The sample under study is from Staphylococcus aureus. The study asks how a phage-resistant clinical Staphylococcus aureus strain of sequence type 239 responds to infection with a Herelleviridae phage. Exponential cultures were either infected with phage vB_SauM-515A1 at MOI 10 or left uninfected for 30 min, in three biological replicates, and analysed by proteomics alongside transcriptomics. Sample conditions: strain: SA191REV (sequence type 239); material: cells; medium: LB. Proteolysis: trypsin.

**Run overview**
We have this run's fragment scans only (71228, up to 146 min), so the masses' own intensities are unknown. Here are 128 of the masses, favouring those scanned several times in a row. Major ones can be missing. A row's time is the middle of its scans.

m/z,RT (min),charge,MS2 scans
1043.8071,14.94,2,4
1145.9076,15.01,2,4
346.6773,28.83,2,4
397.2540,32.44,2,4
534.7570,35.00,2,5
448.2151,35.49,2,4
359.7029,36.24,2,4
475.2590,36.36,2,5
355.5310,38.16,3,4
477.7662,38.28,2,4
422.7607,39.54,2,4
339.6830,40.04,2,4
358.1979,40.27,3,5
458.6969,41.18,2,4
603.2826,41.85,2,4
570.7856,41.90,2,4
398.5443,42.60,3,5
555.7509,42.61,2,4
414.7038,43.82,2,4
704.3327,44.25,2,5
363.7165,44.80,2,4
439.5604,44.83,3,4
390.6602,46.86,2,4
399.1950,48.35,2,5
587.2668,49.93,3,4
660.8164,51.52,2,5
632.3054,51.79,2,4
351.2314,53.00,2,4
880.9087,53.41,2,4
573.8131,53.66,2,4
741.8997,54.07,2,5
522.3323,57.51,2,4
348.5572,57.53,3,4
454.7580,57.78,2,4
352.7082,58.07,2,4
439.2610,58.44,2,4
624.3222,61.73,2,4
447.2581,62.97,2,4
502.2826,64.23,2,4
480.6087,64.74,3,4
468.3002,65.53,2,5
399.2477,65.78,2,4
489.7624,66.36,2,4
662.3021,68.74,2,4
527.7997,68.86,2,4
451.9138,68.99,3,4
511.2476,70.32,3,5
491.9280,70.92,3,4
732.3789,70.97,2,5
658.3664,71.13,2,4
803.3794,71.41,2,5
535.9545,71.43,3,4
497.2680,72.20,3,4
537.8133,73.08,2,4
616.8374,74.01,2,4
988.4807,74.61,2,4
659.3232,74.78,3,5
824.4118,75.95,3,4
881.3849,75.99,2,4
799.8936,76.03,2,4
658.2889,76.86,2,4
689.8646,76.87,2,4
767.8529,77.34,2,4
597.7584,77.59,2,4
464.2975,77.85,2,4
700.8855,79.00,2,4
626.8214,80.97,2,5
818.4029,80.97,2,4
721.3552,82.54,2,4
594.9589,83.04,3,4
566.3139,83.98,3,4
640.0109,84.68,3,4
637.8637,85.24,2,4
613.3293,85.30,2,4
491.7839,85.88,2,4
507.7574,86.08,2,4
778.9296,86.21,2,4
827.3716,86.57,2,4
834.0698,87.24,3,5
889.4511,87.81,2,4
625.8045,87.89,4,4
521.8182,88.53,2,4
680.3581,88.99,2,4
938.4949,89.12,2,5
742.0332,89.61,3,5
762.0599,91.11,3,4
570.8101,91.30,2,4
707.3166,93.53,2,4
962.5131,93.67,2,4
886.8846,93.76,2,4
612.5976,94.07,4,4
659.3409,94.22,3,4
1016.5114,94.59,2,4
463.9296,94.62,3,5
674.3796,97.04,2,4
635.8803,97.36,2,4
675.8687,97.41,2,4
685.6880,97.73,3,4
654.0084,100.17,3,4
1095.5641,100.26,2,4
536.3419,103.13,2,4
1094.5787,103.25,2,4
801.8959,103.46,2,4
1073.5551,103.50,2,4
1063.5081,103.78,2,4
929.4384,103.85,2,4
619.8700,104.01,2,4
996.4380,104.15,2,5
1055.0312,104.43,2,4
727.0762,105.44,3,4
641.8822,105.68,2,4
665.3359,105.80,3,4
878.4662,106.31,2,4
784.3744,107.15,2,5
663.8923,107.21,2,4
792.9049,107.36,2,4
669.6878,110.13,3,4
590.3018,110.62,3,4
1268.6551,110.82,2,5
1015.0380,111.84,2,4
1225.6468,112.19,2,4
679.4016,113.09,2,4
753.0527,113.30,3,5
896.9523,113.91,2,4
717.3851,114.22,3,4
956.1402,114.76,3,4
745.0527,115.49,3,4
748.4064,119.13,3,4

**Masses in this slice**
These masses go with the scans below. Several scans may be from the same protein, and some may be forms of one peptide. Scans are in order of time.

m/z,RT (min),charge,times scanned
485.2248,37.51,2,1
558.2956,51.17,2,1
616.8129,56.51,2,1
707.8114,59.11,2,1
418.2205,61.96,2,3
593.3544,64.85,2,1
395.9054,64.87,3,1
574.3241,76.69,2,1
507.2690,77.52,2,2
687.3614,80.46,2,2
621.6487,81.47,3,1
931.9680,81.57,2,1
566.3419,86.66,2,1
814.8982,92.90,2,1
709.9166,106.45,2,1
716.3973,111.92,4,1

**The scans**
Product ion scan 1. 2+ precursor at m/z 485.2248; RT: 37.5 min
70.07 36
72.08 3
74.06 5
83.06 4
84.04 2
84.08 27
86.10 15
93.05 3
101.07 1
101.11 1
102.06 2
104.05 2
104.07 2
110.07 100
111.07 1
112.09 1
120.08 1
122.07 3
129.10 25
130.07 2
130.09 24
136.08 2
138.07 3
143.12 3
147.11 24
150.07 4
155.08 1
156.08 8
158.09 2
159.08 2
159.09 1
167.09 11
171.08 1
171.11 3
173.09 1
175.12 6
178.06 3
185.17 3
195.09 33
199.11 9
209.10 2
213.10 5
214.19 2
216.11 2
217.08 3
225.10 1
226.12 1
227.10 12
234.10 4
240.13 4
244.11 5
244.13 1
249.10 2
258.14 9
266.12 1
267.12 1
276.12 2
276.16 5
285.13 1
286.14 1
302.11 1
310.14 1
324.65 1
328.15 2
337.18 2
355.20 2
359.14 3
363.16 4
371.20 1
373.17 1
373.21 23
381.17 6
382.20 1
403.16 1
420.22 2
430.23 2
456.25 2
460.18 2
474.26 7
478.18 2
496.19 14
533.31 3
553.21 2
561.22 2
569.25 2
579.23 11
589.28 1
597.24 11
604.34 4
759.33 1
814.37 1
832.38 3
Potential peptides:
1. HGWDTPEK | 99%
Source protein: Autolysin (gad, Q8GQH4)
Peak assignments:
imm. P	70.07
imm. T	74.06
imm. E-H2O	84.04
imm. K-NH3	84.08
imm. K	101.11
imm. E	102.06
imm. H	110.07
y1-H2O	129.10
y1-NH3	130.09
y1	147.11
imm. W	159.09
a2	167.09
internal-TP-CO	171.11
b2	195.09
internal-TP	199.11
internal-GW-CO	216.11
internal-DT	217.08
internal-PE	227.10
internal-GW	244.11
y2-H2O	258.14
y2	276.16
y5-H2O(2+)	286.14
internal-WD	302.11
internal-TPE-H2O	310.14
internal-TPE	328.15
y3-H2O	355.20
internal-GWD	359.14
b3-H2O	363.16
y3	373.21
b3	381.17
internal-WDT	403.16
y4-H2O	456.25
internal-GWDT	460.18
y4	474.26
b4-H2O	478.18
b4	496.19
a5	569.25
b5-H2O	579.23
y5	589.28
b5	597.24
y7-H2O	814.37
y7	832.38

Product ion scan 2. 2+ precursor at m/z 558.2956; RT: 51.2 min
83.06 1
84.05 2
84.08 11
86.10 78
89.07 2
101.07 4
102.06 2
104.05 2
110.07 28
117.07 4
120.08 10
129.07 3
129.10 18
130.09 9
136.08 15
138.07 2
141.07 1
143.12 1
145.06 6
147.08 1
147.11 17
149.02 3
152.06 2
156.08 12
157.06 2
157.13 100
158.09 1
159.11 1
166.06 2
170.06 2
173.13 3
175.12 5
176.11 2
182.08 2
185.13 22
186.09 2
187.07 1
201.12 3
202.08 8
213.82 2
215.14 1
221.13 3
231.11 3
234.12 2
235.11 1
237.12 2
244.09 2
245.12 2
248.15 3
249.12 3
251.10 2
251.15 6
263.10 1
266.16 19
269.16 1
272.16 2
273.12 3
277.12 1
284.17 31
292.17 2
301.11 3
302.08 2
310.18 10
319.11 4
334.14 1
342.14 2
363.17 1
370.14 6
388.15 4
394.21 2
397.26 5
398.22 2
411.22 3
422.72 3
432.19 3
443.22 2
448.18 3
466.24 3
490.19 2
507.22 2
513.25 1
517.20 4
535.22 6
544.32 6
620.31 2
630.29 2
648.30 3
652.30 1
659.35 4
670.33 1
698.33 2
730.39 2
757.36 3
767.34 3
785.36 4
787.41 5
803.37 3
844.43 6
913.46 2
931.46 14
Potential peptides:
1. AISGGADFIHK | 99%
Source protein: Autolysin (gad, Q8GQH4)
Peak assignments:
imm. K-NH3	84.08
imm. L/I	86.10
internal-GA-CO	101.07
imm. H	110.07
internal-SG-CO	117.07
imm. F	120.08
internal-GA	129.07
y1-H2O	129.10
y1-NH3	130.09
internal-SG	145.06
y1	147.11
a2	157.13
internal-IS-CO	173.13
b2	185.13
internal-GGA	186.09
internal-AD	187.07
internal-IS	201.12
internal-SGG	202.08
internal-DF-CO	235.11
internal-GAD	244.09
internal-IH	251.15
internal-DF	263.10
y2-H2O	266.16
b3	272.16
internal-SGGA	273.12
y2	284.17
internal-GGAD	301.11
internal-ADF	334.14
y7(2+)	394.21
y3	397.26
internal-FIH	398.22
y8(2+)	422.72
y9(2+)	466.24
internal-DFIH	513.25
y4	544.32
y5	659.35
y6	730.39
y7	787.41
y8	844.43
y9-H2O	913.46
y9	931.46

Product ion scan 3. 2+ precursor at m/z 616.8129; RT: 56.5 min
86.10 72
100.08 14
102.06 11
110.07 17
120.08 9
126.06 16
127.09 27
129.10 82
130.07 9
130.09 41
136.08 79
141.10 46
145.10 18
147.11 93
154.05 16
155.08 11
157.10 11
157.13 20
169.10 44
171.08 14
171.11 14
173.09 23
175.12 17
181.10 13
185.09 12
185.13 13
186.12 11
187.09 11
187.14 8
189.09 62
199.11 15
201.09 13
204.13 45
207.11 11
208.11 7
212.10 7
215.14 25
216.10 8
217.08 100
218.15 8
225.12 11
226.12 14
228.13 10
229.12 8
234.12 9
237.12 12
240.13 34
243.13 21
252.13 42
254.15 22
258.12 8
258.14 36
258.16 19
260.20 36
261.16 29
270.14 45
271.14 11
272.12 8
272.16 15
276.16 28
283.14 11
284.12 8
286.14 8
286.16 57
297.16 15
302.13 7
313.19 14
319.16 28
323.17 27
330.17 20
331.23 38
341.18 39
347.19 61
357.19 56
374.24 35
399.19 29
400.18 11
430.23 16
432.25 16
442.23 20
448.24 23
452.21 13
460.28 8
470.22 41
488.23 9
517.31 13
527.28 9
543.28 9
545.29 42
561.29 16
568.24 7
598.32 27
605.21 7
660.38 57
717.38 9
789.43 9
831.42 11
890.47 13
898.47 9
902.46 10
Potential peptides:
1. SELANGVEIDGK at M+1 | 99%
Source protein: Autolysin (gad, Q8GQH4)
Peak assignments:
imm. L/I	86.10
imm. E	102.06
y1-H2O	129.10
y1-NH3	130.09
y1	147.11
y2-H2O	186.12
a2	189.09
y2	204.13
b2	217.08
internal-NGV	271.14
internal-GVE	286.14
y3-NH3	302.13
y3	319.16
b3	330.17
internal-NGVE	400.18
y4	432.25
y5-H2O	543.28
y5	561.29
y7	717.38
y8	831.42
y9	902.46

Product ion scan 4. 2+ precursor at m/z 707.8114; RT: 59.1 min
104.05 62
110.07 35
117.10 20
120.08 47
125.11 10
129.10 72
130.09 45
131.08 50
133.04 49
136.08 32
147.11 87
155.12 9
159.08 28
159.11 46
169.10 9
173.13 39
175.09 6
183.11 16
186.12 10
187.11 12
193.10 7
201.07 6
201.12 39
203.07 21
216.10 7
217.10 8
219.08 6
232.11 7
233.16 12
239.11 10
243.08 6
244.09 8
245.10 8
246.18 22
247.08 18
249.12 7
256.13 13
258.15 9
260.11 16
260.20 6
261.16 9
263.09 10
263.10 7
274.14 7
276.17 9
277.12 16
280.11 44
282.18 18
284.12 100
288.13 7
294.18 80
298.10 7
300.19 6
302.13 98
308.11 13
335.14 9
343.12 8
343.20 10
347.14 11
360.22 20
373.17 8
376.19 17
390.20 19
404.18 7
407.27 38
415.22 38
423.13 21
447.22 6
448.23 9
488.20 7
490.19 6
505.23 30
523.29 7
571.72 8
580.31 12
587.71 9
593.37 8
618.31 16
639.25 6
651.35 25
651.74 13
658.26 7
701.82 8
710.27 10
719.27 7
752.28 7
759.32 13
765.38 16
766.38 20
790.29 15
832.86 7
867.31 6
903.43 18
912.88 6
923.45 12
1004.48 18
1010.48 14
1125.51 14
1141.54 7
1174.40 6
Potential peptides:
1. SAMDSGTFIDNEK | 99%
Source protein: Autolysin (gad, Q8GQH4)
Peak assignments:
imm. M	104.05
imm. F	120.08
y1-H2O	129.10
y1-NH3	130.09
a2	131.08
y1	147.11
b2	159.08
y2-H2O	258.15
y3-NH3	373.17
internal-FID	376.19
y3	390.20
y4-NH3	488.20
y4	505.23
y5	618.31
y6	765.38
y8	923.45
y9	1010.48
y10	1125.51
Probably co-isolated: LSVC(+57.02)FDTC(+57.02)HTHDAGYNVK (3+), giving b2 201.12, y2 246.18, b3 300.19, y3 360.22, y4 523.29, y5 580.31, y6 651.35, y7 766.38, y8 903.43, y9 1004.48, y10 1141.54

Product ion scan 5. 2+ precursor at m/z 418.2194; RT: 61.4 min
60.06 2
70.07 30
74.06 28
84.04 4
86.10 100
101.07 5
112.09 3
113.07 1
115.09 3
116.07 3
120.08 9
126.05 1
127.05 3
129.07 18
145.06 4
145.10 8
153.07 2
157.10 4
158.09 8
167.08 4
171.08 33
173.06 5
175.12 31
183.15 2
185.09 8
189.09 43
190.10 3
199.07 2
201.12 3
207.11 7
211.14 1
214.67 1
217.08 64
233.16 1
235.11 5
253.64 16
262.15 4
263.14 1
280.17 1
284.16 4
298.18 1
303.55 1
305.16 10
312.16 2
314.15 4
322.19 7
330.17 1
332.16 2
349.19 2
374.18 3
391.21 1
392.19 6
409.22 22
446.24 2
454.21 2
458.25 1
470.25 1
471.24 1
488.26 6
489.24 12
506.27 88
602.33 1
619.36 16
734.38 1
Potential peptides:
1. TDLPSFR | 99%
Source protein: Large ribosomal subunit protein bL19 (rplS, P66082)
Peak assignments:
imm. P	70.07
a1	74.06
imm. L/I	86.10
imm. R-NH3	112.09
imm. F	120.08
internal-PS-CO	157.10
y1-NH3	158.09
internal-PS-H2O	167.08
y1	175.12
internal-LP-CO	183.15
internal-PS	185.09
a2	189.09
b2-H2O	199.07
internal-SF-CO	207.11
internal-LP	211.14
b2	217.08
internal-SF	235.11
y4(2+)	253.64
internal-LPS-H2O	280.17
internal-LPS	298.18
y2-NH3	305.16
b3-H2O	312.16
internal-PSF-H2O	314.15
y2	322.19
b3	330.17
internal-PSF	332.16
y3-H2O	391.21
y3-NH3	392.19
y3	409.22
y4-H2O	488.26
y4-NH3	489.24
y4	506.27
y5-NH3	602.33
y5	619.36
y6	734.38

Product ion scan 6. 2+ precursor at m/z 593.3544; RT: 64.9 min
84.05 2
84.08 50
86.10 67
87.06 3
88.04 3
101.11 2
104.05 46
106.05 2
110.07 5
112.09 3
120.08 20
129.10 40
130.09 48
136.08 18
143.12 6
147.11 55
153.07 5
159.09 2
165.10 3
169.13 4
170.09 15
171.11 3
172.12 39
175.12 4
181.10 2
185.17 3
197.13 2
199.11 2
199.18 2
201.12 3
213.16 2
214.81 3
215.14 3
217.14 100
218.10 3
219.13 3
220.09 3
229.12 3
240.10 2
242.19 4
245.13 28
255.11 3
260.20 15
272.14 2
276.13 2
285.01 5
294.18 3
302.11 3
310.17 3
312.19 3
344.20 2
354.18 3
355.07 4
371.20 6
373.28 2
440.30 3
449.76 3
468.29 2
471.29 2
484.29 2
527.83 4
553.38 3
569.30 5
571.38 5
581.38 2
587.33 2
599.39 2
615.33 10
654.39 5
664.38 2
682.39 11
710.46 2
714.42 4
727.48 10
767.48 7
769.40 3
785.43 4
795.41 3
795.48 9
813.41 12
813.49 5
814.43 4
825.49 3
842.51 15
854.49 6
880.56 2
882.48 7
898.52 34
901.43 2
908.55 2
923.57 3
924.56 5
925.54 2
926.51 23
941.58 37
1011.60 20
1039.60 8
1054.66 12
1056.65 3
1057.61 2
Potential peptides:
1. MLVDRPTLLK | 99%
Source protein: Autolysin (gad, Q8GQH4)
Peak assignments:
imm. K-NH3	84.08
imm. L/I	86.10
imm. D	88.04
imm. K	101.11
imm. M	104.05
imm. R-NH3	112.09
y1-H2O	129.10
y1-NH3	130.09
y1	147.11
internal-PT-CO	171.11
internal-PT-H2O	181.10
internal-LV-CO	185.17
internal-TL-H2O	197.13
internal-PT	199.11
internal-LV	213.16
internal-TL	215.14
a2	217.14
y2-H2O	242.19
b2	245.13
y2	260.20
internal-DR	272.14
internal-PTL-H2O	294.18
internal-PTL	312.19
b3	344.20
internal-VDR	371.20
y3	373.28
internal-RPTL	468.29
y8(2+)	471.29
internal-LVDR	484.29
y9(2+)	527.83
y5	571.38
a5	587.33
b5	615.33
y6-NH3	710.46
y6	727.48
b7-H2O	795.41
y7-NH3	825.49
y7	842.51
a8	898.52
y8-H2O	923.57
y8-NH3	924.56
b8	926.51
y8	941.58
a9	1011.60
b9	1039.60
y9	1054.66

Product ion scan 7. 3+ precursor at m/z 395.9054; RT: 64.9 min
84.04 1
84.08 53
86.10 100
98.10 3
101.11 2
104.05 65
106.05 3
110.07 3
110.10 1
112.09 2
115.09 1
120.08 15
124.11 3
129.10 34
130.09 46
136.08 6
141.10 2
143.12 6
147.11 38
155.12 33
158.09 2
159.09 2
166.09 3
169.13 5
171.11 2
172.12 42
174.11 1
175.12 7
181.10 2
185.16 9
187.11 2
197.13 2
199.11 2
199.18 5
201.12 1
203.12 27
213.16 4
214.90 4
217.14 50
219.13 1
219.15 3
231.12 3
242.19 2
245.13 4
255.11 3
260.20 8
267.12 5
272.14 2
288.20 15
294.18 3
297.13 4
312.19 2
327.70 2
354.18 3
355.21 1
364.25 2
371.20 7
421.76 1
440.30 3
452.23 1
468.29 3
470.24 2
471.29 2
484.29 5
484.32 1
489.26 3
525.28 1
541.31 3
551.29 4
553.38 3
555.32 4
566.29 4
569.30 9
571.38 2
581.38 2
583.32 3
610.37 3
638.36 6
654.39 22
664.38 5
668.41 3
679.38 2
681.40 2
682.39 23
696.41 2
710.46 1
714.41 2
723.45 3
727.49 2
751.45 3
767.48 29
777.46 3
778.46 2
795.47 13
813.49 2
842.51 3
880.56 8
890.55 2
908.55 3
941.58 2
The same neutral mass as scan 6, at another charge and at about the same time. The peaks in common include scan 6's b2, y1, y2, y5, y6, y7, y8 and y8(2+).
Potential peptides:
1. MLVDRPTLLK | 99%
Source protein: Autolysin (gad, Q8GQH4)
Peak assignments:
imm. K-NH3	84.08
imm. L/I	86.10
imm. K	101.11
imm. M	104.05
imm. R-NH3	112.09
y1-H2O	129.10
y1-NH3	130.09
y1	147.11
a2	217.14
y2-H2O	242.19
b2	245.13
y2	260.20
internal-PTL-H2O	294.18
internal-PTL	312.19
internal-RPT	355.21
y6(2+)	364.25
internal-VDR	371.20
y7(2+)	421.76
internal-RPTL	468.29
internal-DRPT	470.24
y8(2+)	471.29
internal-LVDR	484.29
y5	571.38
y6-NH3	710.46
y6	727.49
y7	842.51
y8	941.58

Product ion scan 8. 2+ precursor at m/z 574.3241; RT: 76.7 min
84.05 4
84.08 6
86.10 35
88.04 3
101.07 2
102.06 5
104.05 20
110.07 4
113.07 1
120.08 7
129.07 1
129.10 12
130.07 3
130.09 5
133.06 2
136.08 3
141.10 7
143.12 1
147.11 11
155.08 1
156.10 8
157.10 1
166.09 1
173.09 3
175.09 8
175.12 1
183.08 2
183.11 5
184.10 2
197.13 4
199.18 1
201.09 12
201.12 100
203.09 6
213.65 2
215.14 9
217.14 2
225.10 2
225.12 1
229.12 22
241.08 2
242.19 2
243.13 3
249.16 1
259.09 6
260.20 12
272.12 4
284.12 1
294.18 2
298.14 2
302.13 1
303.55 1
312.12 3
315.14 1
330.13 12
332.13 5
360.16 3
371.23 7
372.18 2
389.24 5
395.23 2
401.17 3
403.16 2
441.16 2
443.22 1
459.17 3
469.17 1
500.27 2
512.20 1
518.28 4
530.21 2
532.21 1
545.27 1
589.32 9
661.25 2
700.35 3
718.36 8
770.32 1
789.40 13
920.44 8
Potential peptides: unidentified
Seems to contain ions of: DIMAEAEELK (2+), giving y1 147.11, b2 229.12, y2 260.20, b3 360.16, y3 389.24, y4 518.28, y5 589.32, y6 718.36, y7 789.40, y8 920.44

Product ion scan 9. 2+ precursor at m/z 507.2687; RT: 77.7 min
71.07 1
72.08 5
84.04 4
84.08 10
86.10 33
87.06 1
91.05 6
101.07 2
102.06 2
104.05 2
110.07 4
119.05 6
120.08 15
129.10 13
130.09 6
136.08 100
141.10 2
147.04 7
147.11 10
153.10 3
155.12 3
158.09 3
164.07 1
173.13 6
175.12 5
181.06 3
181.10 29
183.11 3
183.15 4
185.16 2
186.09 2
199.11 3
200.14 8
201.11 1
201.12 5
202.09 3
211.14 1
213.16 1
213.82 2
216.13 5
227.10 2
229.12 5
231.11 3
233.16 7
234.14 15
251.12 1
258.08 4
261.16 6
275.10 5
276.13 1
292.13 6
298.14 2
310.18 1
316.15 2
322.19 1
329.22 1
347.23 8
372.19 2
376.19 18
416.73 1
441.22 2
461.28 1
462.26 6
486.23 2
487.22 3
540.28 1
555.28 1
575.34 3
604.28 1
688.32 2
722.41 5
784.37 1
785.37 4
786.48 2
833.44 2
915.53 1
Potential peptides:
1. YQFLDLSK | 99%
Source protein: Autolysin (gad, Q8GQH4)
Peak assignments:
imm. Q-NH3	84.04
imm. K-NH3	84.08
imm. L/I	86.10
imm. Q	101.07
imm. F	120.08
y1-H2O	129.10
y1-NH3	130.09
imm. Y	136.08
y1	147.11
internal-LS-CO	173.13
internal-LS-H2O	183.11
internal-LS	201.12
y2-H2O	216.13
internal-LD	229.12
internal-FL-CO	233.16
y2	234.14
internal-FL	261.16
b2-NH3	275.10
internal-QF	276.13
b2	292.13
internal-DLS-H2O	298.14
internal-DLS	316.15
y3-H2O	329.22
y3	347.23
internal-FLD	376.19
y7-H2O(2+)	416.73
y4	462.26
y5	575.34
y6	722.41
y7-NH3	833.44

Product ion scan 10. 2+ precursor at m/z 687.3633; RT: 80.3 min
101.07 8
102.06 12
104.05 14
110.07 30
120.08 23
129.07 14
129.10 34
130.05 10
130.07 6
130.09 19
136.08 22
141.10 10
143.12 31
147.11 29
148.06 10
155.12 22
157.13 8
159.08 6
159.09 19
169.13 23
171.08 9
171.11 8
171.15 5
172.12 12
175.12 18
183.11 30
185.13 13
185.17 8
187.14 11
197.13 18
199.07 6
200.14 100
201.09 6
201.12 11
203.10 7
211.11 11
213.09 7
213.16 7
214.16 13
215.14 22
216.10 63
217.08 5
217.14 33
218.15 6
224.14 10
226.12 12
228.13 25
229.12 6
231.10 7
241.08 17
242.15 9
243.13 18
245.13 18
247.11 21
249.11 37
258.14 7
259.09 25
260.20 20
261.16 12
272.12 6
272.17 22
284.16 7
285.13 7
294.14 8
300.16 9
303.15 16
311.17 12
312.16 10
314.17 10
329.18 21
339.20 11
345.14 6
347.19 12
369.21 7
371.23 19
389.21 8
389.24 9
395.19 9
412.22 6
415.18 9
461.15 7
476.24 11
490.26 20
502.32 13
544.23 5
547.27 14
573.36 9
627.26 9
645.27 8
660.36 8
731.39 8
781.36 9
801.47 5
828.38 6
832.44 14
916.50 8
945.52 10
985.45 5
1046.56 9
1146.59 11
Potential peptides:
1. NLTEDDLAIELK | 99%
Source protein: DinB superfamily protein (NCTC8317_02637, A0AB74Q4W8)
Peak assignments:
imm. E	102.06
y1-H2O	129.10
y1-NH3	130.09
y1	147.11
a2	200.14
b2-NH3	211.11
b2	228.13
y2	260.20
internal-DLA	300.16
b3-H2O	311.17
b3-NH3	312.16
internal-AIE	314.17
b3	329.18
y3-H2O	371.23
y3	389.24
internal-DDLA	415.18
internal-TEDD	461.15
y4	502.32
y5	573.36
y7	801.47
y8	916.50
y10	1146.59
Probably co-isolated: TNLTLTAIAEAEK (2+), giving b2 216.10, y3 347.19, y4 476.24, y5 547.27, y6 660.36, y7 731.39, y8 832.44, y9 945.52

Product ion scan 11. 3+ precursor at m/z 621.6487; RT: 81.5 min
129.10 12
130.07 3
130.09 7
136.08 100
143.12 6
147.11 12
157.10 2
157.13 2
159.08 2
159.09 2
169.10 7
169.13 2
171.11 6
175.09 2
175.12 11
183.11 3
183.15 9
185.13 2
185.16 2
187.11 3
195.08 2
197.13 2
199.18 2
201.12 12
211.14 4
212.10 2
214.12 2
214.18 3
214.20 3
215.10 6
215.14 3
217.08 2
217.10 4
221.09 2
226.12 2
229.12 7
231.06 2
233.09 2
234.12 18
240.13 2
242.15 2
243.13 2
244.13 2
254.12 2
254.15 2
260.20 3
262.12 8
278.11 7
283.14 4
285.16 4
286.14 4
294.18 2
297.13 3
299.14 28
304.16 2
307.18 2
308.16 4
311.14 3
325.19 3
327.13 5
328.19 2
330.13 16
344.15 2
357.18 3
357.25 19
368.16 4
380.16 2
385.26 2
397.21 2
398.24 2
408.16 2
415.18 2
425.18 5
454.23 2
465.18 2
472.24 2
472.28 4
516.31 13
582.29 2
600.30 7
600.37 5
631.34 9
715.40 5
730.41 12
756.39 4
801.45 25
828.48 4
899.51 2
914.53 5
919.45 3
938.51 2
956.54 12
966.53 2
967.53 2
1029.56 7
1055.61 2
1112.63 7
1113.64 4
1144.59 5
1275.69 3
Potential peptides:
1. YYNFYGVGALDKDPIK | 99%
Source protein: Autolysin (gad, Q8GQH4)
Peak assignments:
y1-H2O	129.10
y1-NH3	130.09
imm. Y	136.08
y1	147.11
internal-GVG	214.12
internal-GAL	242.15
y2	260.20
internal-GVGA	285.16
a2	299.14
b2	327.13
internal-GALD	357.18
y3	357.25
internal-FYG	368.16
internal-YNF	425.18
internal-LDKD	472.24
y4	472.28
y5	600.37
y6	715.40
y7	828.48
y8	899.51
y9	956.54
y10	1055.61
y11	1112.63
y12	1275.69
Probably co-isolated: VDDIAVDLVER (2+), giving y1 175.12, b2 215.10, y2 304.16, b3 330.13, y4 516.31, y5 631.34, y6 730.41, y7 801.45, y8 914.53, y9 1029.56, y10 1144.59

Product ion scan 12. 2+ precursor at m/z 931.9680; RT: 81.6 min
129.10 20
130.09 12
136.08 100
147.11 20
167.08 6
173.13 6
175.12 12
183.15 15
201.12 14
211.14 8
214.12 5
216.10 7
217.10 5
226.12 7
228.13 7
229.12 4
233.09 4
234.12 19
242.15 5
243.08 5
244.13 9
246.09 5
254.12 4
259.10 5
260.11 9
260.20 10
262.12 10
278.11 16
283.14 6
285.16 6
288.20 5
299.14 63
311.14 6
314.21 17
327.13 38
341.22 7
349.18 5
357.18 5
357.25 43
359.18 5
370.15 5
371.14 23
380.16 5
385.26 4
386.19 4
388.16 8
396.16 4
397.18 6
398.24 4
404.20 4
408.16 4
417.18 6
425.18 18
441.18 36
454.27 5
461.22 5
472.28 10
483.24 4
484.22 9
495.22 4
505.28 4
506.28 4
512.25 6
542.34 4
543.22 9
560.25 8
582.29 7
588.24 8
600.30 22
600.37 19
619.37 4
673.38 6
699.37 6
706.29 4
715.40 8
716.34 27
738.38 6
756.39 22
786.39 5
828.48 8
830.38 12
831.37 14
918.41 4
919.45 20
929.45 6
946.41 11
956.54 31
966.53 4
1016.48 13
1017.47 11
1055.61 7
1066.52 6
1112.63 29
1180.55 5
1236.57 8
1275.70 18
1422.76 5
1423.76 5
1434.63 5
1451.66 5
The same neutral mass as scan 11, in a different charge state and at about the same time. Recurring here: scan 11's y4, y5, y6, y7, y9, y10, y11 and y12.
Potential peptides:
1. YYNFYGVGALDKDPIK | 99%
Source protein: Autolysin (gad, Q8GQH4)
Peak assignments:
y1-H2O	129.10
y1-NH3	130.09
imm. Y	136.08
y1	147.11
internal-PI-CO	183.15
internal-LD-CO	201.12
internal-PI	211.14
internal-GVG	214.12
internal-VGA	228.13
internal-LD	229.12
internal-NF-CO	234.12
internal-GAL	242.15
internal-DK	244.13
y2	260.20
internal-NF	262.12
internal-YN	278.11
internal-FY-CO	283.14
internal-GVGA	285.16
a2	299.14
internal-FY	311.14
b2	327.13
internal-VGAL	341.22
internal-GALD	357.18
y3	357.25
internal-YNF	425.18
b3	441.18
y4-H2O	454.27
y4	472.28
a4	560.25
b4	588.24
y5	600.37
y6	715.40
y7	828.48
b8-H2O	946.41
y9	956.54
y10	1055.61
y11	1112.63
y12	1275.70
y13	1422.76
y13 M+1	1423.76

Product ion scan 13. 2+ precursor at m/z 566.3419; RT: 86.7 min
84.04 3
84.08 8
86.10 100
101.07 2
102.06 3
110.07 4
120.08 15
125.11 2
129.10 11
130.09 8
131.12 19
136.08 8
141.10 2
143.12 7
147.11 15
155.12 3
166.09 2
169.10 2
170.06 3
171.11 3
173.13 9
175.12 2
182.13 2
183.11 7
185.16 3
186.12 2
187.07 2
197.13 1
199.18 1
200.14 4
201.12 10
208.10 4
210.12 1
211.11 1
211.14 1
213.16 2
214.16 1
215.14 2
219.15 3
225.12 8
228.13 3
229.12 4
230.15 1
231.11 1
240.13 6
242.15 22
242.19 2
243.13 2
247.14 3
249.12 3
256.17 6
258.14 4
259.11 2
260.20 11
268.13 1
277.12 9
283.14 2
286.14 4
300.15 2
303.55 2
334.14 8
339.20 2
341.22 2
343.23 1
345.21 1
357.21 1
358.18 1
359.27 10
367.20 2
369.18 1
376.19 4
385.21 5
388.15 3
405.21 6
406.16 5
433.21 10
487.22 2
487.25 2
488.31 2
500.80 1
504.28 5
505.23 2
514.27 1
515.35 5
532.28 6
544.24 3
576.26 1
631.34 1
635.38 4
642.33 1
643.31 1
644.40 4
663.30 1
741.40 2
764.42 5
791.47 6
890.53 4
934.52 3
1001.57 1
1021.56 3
Potential peptides:
1. IQVFEGVVIK | 99%
Source protein: a variant or close relative of Large ribosomal subunit protein bL19 (rplS, P66082)
Peak assignments:
imm. E-H2O	84.04
imm. K-NH3	84.08
imm. L/I	86.10
imm. Q	101.07
imm. E	102.06
imm. F	120.08
y1-H2O	129.10
y1-NH3	130.09
y1	147.11
internal-VI-CO	185.16
internal-EG	187.07
internal-QV-CO	200.14
internal-VI	213.16
a2	214.16
internal-VF-CO	219.15
b2-NH3	225.12
internal-QV	228.13
b2	242.15
y2-H2O	242.19
internal-VF	247.14
internal-FE-CO	249.12
internal-GVV	256.17
internal-FE-H2O	259.11
y2	260.20
internal-EGV-H2O	268.13
internal-FE	277.12
internal-EGV	286.14
internal-FEG	334.14
b3	341.22
internal-VFE-H2O	358.18
y3	359.27
internal-VFE	376.19
internal-EGVV	385.21
internal-VFEG	433.21
y9-H2O(2+)	500.80
y5	515.35
y6	644.40
y7	791.47
y8	890.53
y9-NH3	1001.57

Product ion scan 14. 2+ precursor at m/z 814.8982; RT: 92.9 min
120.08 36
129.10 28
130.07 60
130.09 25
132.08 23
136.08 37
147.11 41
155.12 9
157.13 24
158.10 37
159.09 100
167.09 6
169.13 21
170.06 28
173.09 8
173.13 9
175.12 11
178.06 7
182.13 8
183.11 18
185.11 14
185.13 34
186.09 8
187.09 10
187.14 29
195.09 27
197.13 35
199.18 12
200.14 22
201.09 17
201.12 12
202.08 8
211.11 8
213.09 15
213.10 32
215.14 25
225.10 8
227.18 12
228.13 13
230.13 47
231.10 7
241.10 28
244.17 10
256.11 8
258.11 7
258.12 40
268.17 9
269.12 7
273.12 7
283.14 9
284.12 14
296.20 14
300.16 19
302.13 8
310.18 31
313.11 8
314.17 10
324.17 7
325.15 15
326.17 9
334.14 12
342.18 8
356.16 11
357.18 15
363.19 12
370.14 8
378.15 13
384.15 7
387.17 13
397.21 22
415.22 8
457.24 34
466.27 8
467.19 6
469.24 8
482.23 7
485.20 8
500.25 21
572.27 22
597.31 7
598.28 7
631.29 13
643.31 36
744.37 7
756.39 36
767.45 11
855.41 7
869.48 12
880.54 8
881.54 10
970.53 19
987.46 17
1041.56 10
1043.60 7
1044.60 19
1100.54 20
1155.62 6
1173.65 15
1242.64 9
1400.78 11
Potential peptides:
1. WAESNATIIADFYK | 99%
Source protein: Autolysin (gad, Q8GQH4)
Peak assignments:
imm. F	120.08
y1-H2O	129.10
y1-NH3	130.09
imm. Y	136.08
y1	147.11
imm. W	159.09
a2	230.13
b2	258.12
internal-SNA	273.12
internal-IAD	300.16
y2	310.18
internal-ADF	334.14
b3	387.17
y3	457.24
y4	572.27
y5	643.31
y6	756.39
b8-H2O	855.41
y7	869.48
y8	970.53
y9	1041.56
y11	1242.64

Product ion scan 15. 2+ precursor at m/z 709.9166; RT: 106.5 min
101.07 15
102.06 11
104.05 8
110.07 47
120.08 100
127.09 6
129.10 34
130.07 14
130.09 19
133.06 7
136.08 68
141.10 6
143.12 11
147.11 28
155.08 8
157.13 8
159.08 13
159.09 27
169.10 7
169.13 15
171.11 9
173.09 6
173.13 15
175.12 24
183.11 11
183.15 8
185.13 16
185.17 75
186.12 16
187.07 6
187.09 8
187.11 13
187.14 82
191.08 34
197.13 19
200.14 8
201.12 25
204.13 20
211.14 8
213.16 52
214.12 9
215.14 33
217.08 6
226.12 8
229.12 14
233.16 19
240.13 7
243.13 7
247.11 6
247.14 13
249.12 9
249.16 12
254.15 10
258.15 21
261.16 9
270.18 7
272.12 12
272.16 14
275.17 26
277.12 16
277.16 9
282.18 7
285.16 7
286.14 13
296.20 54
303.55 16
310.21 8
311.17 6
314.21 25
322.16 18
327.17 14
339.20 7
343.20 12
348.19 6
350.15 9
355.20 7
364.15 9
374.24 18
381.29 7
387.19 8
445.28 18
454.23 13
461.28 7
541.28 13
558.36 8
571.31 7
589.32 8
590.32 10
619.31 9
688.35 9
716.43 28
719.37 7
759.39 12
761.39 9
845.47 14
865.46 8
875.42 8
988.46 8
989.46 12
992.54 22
Potential peptides:
1. VLTIFESALAVAGK | 99%
Source protein: DinB superfamily protein (NCTC8317_02637, A0AB74Q4W8)
Peak assignments:
imm. E	102.06
imm. F	120.08
y1-H2O	129.10
y1-NH3	130.09
y1	147.11
a2	185.17
y2-H2O	186.12
y2-NH3	187.11
y2	204.13
b2	213.16
internal-SAL-H2O	254.15
y3-NH3	258.15
internal-SAL	272.16
y3	275.17
b3-H2O	296.20
b3	314.21
internal-SALA	343.20
internal-FES	364.15
y4	374.24
y5	445.28
y6	558.36
y8	716.43
y9	845.47
y10	992.54

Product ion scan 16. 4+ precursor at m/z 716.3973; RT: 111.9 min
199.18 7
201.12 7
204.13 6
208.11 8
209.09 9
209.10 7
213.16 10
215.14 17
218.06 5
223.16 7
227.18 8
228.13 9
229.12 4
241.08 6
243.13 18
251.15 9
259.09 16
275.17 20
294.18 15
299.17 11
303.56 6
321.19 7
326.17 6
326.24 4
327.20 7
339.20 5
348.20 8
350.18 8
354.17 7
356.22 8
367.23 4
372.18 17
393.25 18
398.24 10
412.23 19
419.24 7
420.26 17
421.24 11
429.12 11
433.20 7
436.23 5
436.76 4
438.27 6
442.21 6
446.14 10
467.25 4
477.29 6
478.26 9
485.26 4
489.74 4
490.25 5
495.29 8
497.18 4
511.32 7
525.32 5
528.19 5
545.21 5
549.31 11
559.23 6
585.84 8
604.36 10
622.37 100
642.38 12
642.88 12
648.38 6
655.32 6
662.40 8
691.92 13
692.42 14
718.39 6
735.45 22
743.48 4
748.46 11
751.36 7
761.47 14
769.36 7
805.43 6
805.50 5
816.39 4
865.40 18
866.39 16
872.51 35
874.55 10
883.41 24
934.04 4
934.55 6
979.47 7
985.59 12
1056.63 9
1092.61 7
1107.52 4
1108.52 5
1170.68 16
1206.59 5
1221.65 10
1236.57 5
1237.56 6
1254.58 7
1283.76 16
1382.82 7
Potential peptides:
1. QPIVGC(+57.02)NNLEELLVLNAIHIPLHAGK | 99%
Source protein: DinB superfamily protein (NCTC8317_02637, A0AB74Q4W8)
Peak assignments:
internal-LL-CO	199.18
y2	204.13
b2-H2O	208.11
b2-NH3	209.09
internal-HA	209.10
internal-IV	213.16
internal-LE-CO	215.14
internal-GC(+57.02)	218.06
internal-IH-CO	223.16
internal-LL	227.18
internal-NL	228.13
internal-EE-H2O	241.08
internal-LE	243.13
internal-IH	251.15
internal-EE	259.09
y3	275.17
internal-LNA	299.17
b3-H2O	321.19
internal-LLV	326.24
internal-VLN	327.20
b3	339.20
internal-HIP	348.20
internal-LEE-H2O	354.17
internal-ELL	356.22
internal-PIVG	367.23
internal-LEE	372.18
internal-VLNA	398.24
y4	412.23
internal-PLHA	419.24
b4-H2O	420.26
b4-NH3	421.24
internal-NAIH	436.23
y8(2+)	436.76
b4	438.27
internal-GC(+57.02)NN	446.14
b5-H2O	477.29
b5-NH3	478.26
internal-LEEL	485.26
b5	495.29
y5	525.32
y11(2+)	585.84
y6	622.37
y12(2+)	642.38
y12(2+) M+1	642.88
b6	655.32
y13(2+)	691.92
y13(2+) M+1	692.42
y7	735.45
y14(2+)	748.46
b7-H2O	751.36
b7	769.36
b8-H2O	865.40
b8-NH3	866.39
y8	872.51
b8	883.41
y17(2+)	934.04
y17(2+) M+1	934.55
b9-NH3	979.47
y9	985.59
y10	1056.63
b10-H2O	1107.52
b10-NH3	1108.52
y11	1170.68
b11-H2O	1236.57
b11-NH3	1237.56
b11	1254.58
y12	1283.76
y13	1382.82

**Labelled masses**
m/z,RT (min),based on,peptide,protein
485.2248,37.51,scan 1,HGWDTPEK,gad
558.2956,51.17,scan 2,AISGGADFIHK,gad
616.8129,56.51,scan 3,SELANGVEIDGK at M+1,gad
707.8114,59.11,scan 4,SAMDSGTFIDNEK,gad
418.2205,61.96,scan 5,TDLPSFR,rplS
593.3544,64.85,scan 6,MLVDRPTLLK,gad
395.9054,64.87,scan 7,MLVDRPTLLK,gad
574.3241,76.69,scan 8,unassigned,-
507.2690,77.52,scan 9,YQFLDLSK,gad
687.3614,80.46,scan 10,NLTEDDLAIELK,DinB superfamily protein (A0AB74Q4W8)
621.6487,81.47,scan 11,YYNFYGVGALDKDPIK,gad
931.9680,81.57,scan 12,YYNFYGVGALDKDPIK,gad
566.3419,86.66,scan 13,IQVFEGVVIK,a variant or close relative of rplS
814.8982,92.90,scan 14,WAESNATIIADFYK,gad
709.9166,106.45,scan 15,VLTIFESALAVAGK,DinB superfamily protein (A0AB74Q4W8)
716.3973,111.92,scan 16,QPIVGC(+57.02)NNLEELLVLNAIHIPLHAGK,DinB superfamily protein (A0AB74Q4W8)

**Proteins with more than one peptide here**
- Scans 1, 2, 3, 4, 6, 7, 9, 11, 12 and 14: 8 peptides of Autolysin (gad, Q8GQH4). These scans cover residues 86-98, 101-108, 120-129, 161-172, 174-189, 198-216 and 248-261 of its 284 residues.
- Scans 5 and 13: 2 peptides of Large ribosomal subunit protein bL19 (rplS, P66082) or of its close relatives.
- Scans 10, 15 and 16: 3 peptides of DinB superfamily protein (NCTC8317_02637, A0AB74Q4W8). These scans cover residues 48-61 and 105-142 of its 154 residues.